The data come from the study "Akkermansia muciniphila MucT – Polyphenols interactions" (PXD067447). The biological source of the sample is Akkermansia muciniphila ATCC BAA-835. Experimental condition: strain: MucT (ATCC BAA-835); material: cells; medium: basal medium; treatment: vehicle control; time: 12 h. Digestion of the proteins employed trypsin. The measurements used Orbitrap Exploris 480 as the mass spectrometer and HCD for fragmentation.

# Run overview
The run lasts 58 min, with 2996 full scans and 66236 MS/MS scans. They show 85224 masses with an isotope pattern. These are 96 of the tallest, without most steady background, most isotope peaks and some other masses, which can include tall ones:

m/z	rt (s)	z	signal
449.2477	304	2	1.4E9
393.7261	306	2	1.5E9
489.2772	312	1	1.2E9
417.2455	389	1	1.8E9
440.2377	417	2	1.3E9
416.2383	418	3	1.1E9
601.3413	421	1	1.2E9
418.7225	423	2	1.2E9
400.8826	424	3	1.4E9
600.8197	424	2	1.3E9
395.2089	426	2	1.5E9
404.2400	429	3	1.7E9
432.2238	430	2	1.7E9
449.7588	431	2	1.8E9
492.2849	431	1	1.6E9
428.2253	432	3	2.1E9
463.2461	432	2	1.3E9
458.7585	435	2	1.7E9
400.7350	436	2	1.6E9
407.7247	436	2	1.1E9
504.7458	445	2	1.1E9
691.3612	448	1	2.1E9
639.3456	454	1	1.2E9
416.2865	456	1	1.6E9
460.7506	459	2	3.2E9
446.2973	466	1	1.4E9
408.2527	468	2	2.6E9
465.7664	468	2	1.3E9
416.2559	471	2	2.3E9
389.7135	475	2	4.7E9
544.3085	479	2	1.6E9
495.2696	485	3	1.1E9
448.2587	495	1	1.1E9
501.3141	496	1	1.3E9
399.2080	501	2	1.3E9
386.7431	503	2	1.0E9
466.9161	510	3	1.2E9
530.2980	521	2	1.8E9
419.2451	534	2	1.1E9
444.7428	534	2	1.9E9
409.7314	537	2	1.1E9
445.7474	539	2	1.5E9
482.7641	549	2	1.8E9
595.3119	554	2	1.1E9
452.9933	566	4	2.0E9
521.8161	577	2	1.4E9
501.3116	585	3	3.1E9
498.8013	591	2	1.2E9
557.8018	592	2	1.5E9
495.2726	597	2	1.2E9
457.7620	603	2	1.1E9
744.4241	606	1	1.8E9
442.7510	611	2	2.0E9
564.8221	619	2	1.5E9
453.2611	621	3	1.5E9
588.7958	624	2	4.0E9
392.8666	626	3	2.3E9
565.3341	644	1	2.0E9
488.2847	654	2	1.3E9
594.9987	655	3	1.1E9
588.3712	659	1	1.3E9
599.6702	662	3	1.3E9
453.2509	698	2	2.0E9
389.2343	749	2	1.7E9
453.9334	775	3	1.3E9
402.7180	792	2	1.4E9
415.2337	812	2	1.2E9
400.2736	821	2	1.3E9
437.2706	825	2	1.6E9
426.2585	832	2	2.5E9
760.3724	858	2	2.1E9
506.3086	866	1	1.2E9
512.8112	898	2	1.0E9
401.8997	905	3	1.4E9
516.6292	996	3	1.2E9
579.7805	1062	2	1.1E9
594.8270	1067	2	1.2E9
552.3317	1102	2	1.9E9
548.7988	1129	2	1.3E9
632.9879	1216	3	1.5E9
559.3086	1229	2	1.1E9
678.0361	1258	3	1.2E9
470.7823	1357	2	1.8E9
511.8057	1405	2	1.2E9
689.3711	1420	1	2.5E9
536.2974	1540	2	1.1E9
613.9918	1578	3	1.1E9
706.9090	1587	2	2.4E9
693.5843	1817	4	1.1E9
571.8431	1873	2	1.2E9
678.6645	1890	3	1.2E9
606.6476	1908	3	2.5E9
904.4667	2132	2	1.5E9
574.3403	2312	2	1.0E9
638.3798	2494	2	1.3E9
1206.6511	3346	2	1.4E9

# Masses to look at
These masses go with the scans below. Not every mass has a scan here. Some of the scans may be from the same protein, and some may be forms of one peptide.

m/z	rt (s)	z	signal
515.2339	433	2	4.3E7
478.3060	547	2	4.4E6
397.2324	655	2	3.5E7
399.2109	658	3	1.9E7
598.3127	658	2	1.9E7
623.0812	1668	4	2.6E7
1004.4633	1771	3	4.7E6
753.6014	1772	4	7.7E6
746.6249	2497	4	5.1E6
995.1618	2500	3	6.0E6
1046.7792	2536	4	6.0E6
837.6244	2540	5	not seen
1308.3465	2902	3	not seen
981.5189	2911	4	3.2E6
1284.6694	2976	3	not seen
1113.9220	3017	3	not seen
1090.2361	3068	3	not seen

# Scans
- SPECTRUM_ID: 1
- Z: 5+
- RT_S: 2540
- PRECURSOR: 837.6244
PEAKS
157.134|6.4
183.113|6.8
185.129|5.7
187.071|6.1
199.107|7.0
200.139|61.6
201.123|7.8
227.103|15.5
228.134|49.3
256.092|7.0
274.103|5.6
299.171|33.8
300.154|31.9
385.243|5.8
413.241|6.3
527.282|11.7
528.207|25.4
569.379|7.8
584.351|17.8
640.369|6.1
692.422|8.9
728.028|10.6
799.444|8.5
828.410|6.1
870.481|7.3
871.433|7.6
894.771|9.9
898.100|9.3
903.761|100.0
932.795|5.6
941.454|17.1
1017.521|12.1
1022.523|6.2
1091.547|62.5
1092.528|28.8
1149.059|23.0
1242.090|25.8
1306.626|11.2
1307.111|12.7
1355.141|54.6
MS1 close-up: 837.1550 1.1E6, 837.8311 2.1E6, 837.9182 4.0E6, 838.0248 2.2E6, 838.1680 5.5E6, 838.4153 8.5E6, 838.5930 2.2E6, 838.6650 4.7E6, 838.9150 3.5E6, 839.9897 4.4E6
What each peak is: 584.35 [y6], 799.44 [y8], 870.48 [y9], 256.09 [b3-H2O], 187.07 [b2], 274.10 [b3]
Interpretation: DASVSFSEEDINRYLASSIHPQQHGTLAIFATNPAAGIR
Estimated confidence: 0.60
Lower-ranked matches: none in contention
Source protein: Uncharacterized protein (Amuc_0352, B2UMY5), if the peptide is right

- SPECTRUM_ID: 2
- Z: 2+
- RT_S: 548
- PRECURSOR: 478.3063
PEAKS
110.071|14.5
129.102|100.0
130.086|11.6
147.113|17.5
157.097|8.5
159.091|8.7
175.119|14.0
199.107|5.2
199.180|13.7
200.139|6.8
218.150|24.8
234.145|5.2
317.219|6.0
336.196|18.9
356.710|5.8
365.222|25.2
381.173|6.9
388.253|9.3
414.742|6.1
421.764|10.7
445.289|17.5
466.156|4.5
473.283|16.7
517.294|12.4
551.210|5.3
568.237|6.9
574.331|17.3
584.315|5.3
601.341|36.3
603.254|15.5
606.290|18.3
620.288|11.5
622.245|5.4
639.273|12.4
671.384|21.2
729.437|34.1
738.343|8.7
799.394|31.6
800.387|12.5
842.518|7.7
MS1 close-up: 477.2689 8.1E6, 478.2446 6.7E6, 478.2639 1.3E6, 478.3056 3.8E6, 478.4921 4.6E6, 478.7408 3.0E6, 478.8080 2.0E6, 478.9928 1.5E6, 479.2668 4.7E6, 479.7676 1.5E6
What each peak is: 601.34 [y5], 729.44 [y6], 365.22 [y6²⁺], 473.28 [y4], 175.12 [y1], 199.18 [a2], 421.76 [y7²⁺], 842.52 [y7], 356.71 [y6-NH3²⁺], 584.32 [y5-NH3]
Interpretation: ILKQAINR
Estimated confidence: 0.99
Lower-ranked matches: none in contention
Source protein: Uncharacterized protein (Amuc_0352, B2UMY5)

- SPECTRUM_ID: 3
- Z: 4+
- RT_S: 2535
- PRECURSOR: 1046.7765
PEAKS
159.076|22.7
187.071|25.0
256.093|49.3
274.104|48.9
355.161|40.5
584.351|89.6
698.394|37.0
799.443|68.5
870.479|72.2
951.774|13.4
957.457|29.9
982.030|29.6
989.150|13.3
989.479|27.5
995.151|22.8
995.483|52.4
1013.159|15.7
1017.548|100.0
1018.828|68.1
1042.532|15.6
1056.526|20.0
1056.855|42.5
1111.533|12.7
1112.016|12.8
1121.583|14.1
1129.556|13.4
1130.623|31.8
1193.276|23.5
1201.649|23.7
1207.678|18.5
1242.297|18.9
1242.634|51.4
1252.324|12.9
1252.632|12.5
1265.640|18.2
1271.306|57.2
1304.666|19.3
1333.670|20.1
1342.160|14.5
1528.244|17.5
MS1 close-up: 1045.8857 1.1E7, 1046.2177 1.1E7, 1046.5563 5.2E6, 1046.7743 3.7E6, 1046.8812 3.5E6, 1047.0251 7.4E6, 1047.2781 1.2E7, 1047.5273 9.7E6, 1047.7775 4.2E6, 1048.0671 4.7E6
What each peak is: 1017.55 [y10], 584.35 [y6], 870.48 [y9], 799.44 [y8], 1018.83 [b28³⁺], 1271.31 [y35³⁺], 995.48 [b27³⁺ iso1], 1242.63 [y34³⁺ iso1], 256.09 [b3-H2O], 274.10 [b3], 1056.86 [b29³⁺ iso1], 355.16 [b4-H2O], 698.39 [y7], 1130.62 [y11], 957.46 [b26³⁺], 982.03 [y19²⁺], 187.07 [b2], 1193.28 [y33³⁺], 995.15 [b27³⁺], 159.08 [a2], 1056.53 [b29³⁺], 1242.30 [y34³⁺], 1111.53 [b20²⁺]
Interpretation: DASVSFSEEDINRYLASSIHPQQHGTLAIFATNPAAGIR
Estimated confidence: 0.90
Lower-ranked matches: none in contention
Source protein: Uncharacterized protein (Amuc_0352, B2UMY5)

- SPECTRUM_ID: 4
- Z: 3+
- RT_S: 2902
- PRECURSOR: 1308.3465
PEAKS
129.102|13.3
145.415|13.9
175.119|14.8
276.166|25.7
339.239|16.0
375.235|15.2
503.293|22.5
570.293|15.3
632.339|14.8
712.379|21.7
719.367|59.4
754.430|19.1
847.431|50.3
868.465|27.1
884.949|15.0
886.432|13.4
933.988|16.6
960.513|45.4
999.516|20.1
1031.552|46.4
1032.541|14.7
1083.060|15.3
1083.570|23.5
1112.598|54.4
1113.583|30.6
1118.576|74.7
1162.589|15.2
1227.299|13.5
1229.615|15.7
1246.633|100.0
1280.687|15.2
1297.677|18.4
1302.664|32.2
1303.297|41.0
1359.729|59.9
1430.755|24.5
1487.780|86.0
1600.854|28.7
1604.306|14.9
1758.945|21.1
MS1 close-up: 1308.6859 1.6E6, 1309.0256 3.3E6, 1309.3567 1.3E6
What each peak is: 1246.63 [y11], 1487.78 [y14], 1118.58 [y10], 1359.73 [y12], 719.37 [y6], 1112.60 [b10], 847.43 [y7], 1031.55 [y9], 960.51 [y8], 1302.66 [p-NH3³⁺], 1600.85 [y15], 276.17 [y2], 1430.76 [y13], 1083.57 [b22²⁺ iso1], 503.29 [y4], 712.38 [b7], 1758.95 [y17], 999.52 [b9], 1297.68 [b12], 933.99 [b19²⁺], 339.24 [internal PLK], 1229.62 [y11-NH3], 1083.06 [b22²⁺], 375.24 [y3], 632.34 [y5], 175.12 [y1], 886.43 [b8]
Interpretation: MNPLKGAC(pam)IIGQSGGPTAVINASALGAIQSALQSEQVTR
Estimated confidence: 0.35
Lower-ranked matches: none in contention
Source protein: Pyrophosphate--fructose 6-phosphate 1-phosphotransferase (pfp, B2UM45), if the peptide is right

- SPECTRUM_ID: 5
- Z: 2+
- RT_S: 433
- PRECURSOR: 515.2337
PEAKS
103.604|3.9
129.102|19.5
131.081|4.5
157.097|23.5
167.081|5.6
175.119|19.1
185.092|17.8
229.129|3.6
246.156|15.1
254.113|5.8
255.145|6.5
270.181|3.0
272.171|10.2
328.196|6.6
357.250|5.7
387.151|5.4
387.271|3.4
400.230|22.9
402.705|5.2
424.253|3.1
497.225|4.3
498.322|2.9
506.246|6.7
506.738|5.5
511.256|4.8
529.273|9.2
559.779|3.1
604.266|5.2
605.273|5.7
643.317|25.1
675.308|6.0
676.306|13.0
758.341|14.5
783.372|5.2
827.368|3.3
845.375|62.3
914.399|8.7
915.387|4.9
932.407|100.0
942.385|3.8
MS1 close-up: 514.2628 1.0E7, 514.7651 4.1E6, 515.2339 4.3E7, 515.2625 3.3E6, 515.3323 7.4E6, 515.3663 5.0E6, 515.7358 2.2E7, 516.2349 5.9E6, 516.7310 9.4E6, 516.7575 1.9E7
What each peak is: 932.41 [y9], 845.38 [y8], 643.32 [y6], 157.10 [a2], 400.23 [y4], 175.12 [y1], 185.09 [b2], 758.34 [y7], 272.17 [y2], 529.27 [y5], 914.40 [y9-H2O], 255.15 [y2-NH3], 254.11 [b3-H2O], 167.08 [b2-H2O], 387.15 [b4], 915.39 [y9-NH3], 827.37 [y8-H2O]
Interpretation: PSSDNEGAPR
Estimated confidence: 0.99
Lower-ranked matches: none in contention
Source protein: Uncharacterized protein (Amuc_0352, B2UMY5)

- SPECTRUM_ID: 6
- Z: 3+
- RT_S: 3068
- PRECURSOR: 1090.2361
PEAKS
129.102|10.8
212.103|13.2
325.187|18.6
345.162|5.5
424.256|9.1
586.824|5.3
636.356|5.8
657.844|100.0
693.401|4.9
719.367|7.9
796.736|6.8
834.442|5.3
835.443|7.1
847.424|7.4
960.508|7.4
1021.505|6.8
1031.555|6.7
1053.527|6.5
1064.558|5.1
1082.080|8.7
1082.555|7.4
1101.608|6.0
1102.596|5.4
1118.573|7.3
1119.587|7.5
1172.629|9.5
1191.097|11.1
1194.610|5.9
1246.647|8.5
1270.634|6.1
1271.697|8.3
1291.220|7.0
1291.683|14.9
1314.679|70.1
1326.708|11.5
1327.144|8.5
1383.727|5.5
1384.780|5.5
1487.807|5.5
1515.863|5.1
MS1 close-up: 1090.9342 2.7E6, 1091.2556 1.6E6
What each peak is: 1246.65 [y11], 719.37 [y6], 960.51 [y8], 847.42 [y7], 1118.57 [y10], 1031.56 [y9], 1194.61 [b14-H2O], 1487.81 [y14], 345.16 [b4]
Interpretation: GACIIGQSGGPTAVINASALGAIQSALQSEQVTR
Estimated confidence: 0.60
Lower-ranked matches: none in contention
Source protein: Pyrophosphate--fructose 6-phosphate 1-phosphotransferase (pfp, B2UM45), if the peptide is right

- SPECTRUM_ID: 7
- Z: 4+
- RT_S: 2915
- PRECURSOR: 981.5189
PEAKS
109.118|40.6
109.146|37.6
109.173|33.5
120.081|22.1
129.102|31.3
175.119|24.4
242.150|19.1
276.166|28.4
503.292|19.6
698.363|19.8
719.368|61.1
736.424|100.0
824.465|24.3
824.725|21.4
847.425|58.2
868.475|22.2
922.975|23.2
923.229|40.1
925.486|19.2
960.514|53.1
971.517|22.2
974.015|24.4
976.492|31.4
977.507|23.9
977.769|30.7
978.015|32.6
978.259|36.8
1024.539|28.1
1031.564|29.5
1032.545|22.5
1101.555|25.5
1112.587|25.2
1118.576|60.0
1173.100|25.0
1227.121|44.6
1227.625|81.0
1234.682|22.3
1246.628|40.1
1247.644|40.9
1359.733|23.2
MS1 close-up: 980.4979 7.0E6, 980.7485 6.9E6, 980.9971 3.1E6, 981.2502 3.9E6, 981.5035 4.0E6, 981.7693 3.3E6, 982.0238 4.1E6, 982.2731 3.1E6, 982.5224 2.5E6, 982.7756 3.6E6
What each peak is: 719.37 [y6], 1118.58 [y10], 847.43 [y7], 960.51 [y8], 1246.63 [y11], 1031.56 [y9], 276.17 [y2], 1101.56 [y10-NH3], 1112.59 [b10], 175.12 [y1], 1359.73 [y12], 503.29 [y4], 925.49 [b19-NH3²⁺], 242.15 [internal ALG]
Interpretation: MNPLKGAC(pam)IIGQSGGPTAVINASALGAIQSALQSEQVTR
Estimated confidence: 0.30
Lower-ranked matches: none in contention
Source protein: Pyrophosphate--fructose 6-phosphate 1-phosphotransferase (pfp, B2UM45), if the peptide is right

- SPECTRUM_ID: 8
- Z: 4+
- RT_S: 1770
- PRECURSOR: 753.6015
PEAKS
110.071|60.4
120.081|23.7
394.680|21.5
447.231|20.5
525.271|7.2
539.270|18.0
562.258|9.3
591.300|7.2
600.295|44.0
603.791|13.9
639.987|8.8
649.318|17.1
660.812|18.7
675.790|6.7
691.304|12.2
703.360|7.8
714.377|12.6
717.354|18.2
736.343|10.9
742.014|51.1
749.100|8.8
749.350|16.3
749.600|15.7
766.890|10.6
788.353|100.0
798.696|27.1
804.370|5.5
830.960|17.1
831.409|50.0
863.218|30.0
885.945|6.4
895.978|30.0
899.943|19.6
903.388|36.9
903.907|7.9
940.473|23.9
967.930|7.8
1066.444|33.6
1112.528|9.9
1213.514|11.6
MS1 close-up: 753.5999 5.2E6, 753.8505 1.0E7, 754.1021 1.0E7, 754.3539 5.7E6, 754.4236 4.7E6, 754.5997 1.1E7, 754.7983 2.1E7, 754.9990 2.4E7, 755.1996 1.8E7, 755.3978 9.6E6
What each peak is: 788.35 [y7], 110.07 [imm H], 742.01 [b18³⁺], 831.41 [b14²⁺], 600.30 [b15³⁺], 903.39 [y8], 1066.44 [y9], 940.47 [b8], 120.08 [imm F], 394.68 [y7²⁺], 447.23 [y4], 899.94 [b15²⁺], 660.81 [b11²⁺], 717.35 [b12²⁺], 539.27 [b9²⁺], 649.32 [b16³⁺], 749.35 [p-NH3⁴⁺], 749.60 [p-NH3⁴⁺ iso1], 603.79 [b10²⁺], 714.38 [b6], 691.30 [y6], 1213.51 [y10], 766.89 [b13²⁺], 1112.53 [b18²⁺], 562.26 [y5], 749.10 [p-H2O⁴⁺], 967.93 [y16²⁺], 675.79 [y11²⁺], 804.37 [y20³⁺]
Interpretation: ESLRDLPEHENIVEHFYDPEDQGSR
Estimated confidence: 0.99
Lower-ranked matches: none in contention
Source protein: Uncharacterized protein (Amuc_0352, B2UMY5)

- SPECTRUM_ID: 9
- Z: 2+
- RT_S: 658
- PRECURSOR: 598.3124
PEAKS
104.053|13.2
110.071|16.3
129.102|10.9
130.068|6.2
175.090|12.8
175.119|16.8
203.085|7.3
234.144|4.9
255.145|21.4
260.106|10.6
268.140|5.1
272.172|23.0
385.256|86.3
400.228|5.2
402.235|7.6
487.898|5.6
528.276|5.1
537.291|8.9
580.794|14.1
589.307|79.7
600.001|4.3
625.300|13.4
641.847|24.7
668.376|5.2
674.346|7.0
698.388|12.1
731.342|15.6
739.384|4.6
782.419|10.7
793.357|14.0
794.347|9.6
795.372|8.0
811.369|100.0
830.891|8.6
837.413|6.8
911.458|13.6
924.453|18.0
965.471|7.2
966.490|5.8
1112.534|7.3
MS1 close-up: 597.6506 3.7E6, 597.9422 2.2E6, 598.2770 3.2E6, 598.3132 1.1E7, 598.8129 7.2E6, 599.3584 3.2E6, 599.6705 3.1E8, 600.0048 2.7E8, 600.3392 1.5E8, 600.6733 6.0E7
What each peak is: 811.37 [b7], 385.26 [y3], 589.31 [p-H2O²⁺], 272.17 [y2], 255.15 [y2-NH3], 924.45 [b8], 175.12 [y1], 793.36 [b7-H2O], 911.46 [y8], 782.42 [y7], 794.35 [b7-NH3], 668.38 [y6], 268.14 [b2-NH3]
Interpretation: QRENAPDIPR
Estimated confidence: 0.99
Lower-ranked matches: none in contention
Source protein: Uncharacterized protein (Amuc_0352, B2UMY5)
Further peaks fit a co-eluting peptide: MAGAPDHFQYHHQPR/3 at m/z 597.94, with 203.09 [b2], 260.11 [b3], 400.23 [y3], 537.29 [y4], 674.35 [y5], 837.41 [y6], 965.47 [y7], 1112.53 [y8]

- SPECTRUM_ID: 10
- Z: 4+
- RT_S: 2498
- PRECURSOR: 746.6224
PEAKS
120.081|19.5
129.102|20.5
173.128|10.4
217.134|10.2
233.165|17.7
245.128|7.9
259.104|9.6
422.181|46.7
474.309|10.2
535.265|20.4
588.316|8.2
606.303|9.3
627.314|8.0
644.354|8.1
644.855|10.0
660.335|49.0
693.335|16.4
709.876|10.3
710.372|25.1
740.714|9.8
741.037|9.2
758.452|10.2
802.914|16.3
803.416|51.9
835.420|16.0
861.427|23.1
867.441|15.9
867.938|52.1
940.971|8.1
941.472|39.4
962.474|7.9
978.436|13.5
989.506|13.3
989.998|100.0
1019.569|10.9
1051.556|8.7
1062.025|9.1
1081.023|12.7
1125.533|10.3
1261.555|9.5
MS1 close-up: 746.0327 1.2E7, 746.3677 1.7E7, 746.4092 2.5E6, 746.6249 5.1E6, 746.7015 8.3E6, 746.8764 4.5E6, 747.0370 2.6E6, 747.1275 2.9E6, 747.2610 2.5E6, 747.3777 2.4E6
What each peak is: 422.18 [y4], 861.43 [y9], 535.27 [y5], 120.08 [imm F], 233.17 [a2], 693.34 [y7], 978.44 [b8], 1125.53 [y11], 1261.56 [b11], 606.30 [y6], 627.31 [y12²⁺], 962.47 [y10]
Interpretation: LFDMAREDPGELELLKYTPASALGSCR with an M+1 precursor
Estimated confidence: 0.90
Lower-ranked matches: none in contention
Source protein: Pyrophosphate--fructose 6-phosphate 1-phosphotransferase (pfp, B2UM45)

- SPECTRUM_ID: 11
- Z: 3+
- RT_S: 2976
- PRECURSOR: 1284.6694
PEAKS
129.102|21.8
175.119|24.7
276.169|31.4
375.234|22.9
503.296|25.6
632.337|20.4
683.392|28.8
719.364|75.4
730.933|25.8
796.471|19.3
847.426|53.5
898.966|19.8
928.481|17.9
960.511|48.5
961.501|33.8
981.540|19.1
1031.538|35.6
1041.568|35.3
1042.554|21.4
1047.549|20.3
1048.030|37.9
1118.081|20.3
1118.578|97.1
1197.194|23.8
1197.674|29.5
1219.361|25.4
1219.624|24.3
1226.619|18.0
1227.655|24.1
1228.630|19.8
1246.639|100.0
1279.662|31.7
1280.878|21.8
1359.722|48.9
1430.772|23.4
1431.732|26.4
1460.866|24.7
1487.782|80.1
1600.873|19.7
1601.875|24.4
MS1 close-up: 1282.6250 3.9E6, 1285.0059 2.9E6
What each peak is: 1246.64 [y11], 1118.58 [y10], 1487.78 [y14], 719.36 [y6], 847.43 [y7], 1359.72 [y12], 960.51 [y8], 1031.54 [y9], 1041.57 [b10], 276.17 [y2], 503.30 [y4], 175.12 [y1], 1601.88 [y15 iso1], 1430.77 [y13], 375.23 [y3], 632.34 [y5], 1118.08 [b24-NH3²⁺], 1047.55 [b22²⁺], 1228.63 [y11-H2O], 1600.87 [y15], 1226.62 [b12], 928.48 [b9]
Interpretation: MNPLKGACIIGQSGGPTAVINASALGAIQSALQSEQVTR
Estimated confidence: 0.90
Lower-ranked matches: none in contention
Source protein: Pyrophosphate--fructose 6-phosphate 1-phosphotransferase (pfp, B2UM45)

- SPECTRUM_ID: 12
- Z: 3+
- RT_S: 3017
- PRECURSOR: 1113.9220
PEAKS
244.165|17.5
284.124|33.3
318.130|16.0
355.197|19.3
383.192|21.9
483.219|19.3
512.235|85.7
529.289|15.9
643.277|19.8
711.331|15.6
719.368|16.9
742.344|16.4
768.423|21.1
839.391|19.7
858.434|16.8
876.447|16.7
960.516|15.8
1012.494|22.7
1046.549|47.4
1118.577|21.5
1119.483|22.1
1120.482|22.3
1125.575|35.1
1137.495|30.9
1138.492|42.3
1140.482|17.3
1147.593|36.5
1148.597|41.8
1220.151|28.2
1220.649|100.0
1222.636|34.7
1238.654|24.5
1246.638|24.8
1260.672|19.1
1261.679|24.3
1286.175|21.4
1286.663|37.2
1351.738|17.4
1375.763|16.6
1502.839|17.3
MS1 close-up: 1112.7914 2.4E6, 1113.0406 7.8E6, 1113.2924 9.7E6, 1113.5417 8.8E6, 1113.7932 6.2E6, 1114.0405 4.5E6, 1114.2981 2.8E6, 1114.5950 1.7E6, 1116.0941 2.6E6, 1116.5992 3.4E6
What each peak is: 1246.64 [y11], 1261.68 [y26-NH3²⁺], 1012.49 [b11], 1118.58 [y10], 719.37 [y6], 529.29 [b5], 960.52 [y8]
Interpretation: GAC(pam)IIGQSGGPTAVINASALGAIQSALQSEQVTR
Estimated confidence: 0.35
Lower-ranked matches: none in contention
Source protein: Pyrophosphate--fructose 6-phosphate 1-phosphotransferase (pfp, B2UM45), if the peptide is right

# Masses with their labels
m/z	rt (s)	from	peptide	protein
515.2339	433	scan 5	PSSDNEGAPR	Uncharacterized protein (B2UMY5)
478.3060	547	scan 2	ILKQAINR	Uncharacterized protein (B2UMY5)
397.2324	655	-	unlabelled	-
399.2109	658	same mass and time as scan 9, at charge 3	QRENAPDIPR	Uncharacterized protein (B2UMY5)
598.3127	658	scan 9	QRENAPDIPR	Uncharacterized protein (B2UMY5)
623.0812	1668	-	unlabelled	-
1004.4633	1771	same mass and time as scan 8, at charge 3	ESLRDLPEHENIVEHFYDPEDQGSR	Uncharacterized protein (B2UMY5)
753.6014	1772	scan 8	ESLRDLPEHENIVEHFYDPEDQGSR	Uncharacterized protein (B2UMY5)
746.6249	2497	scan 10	LFDMAREDPGELELLKYTPASALGSCR with an M+1 precursor	pfp
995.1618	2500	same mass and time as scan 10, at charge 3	LFDMAREDPGELELLKYTPASALGSCR with an M+1 precursor	pfp
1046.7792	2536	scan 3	DASVSFSEEDINRYLASSIHPQQHGTLAIFATNPAAGIR	Uncharacterized protein (B2UMY5)
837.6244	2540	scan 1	DASVSFSEEDINRYLASSIHPQQHGTLAIFATNPAAGIR (uncertain)	Uncharacterized protein (B2UMY5), if the peptide is right
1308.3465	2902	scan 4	MNPLKGAC(pam)IIGQSGGPTAVINASALGAIQSALQSEQVTR (only a guess)	pfp, if the peptide is right
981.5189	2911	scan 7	MNPLKGAC(pam)IIGQSGGPTAVINASALGAIQSALQSEQVTR (only a guess)	pfp, if the peptide is right
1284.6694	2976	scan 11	MNPLKGACIIGQSGGPTAVINASALGAIQSALQSEQVTR	pfp
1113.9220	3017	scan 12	GAC(pam)IIGQSGGPTAVINASALGAIQSALQSEQVTR (only a guess)	pfp, if the peptide is right
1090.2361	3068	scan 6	GACIIGQSGGPTAVINASALGAIQSALQSEQVTR (uncertain)	pfp, if the peptide is right

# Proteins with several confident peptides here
- Scans 2, 3, 5, 8 and 9: 5 peptides of Uncharacterized protein (Amuc_0352, B2UMY5). These scans cover residues 3-12, 19-43 and 92-148 of its 276 residues. Scan 1 may belong here too.
- Scans 10 and 11: 2 peptides of Pyrophosphate--fructose 6-phosphate 1-phosphotransferase (pfp, B2UM45). These scans cover residues 1-39 and 55-81 of its 414 residues. Scans 4, 6, 7 and 12 may belong here too.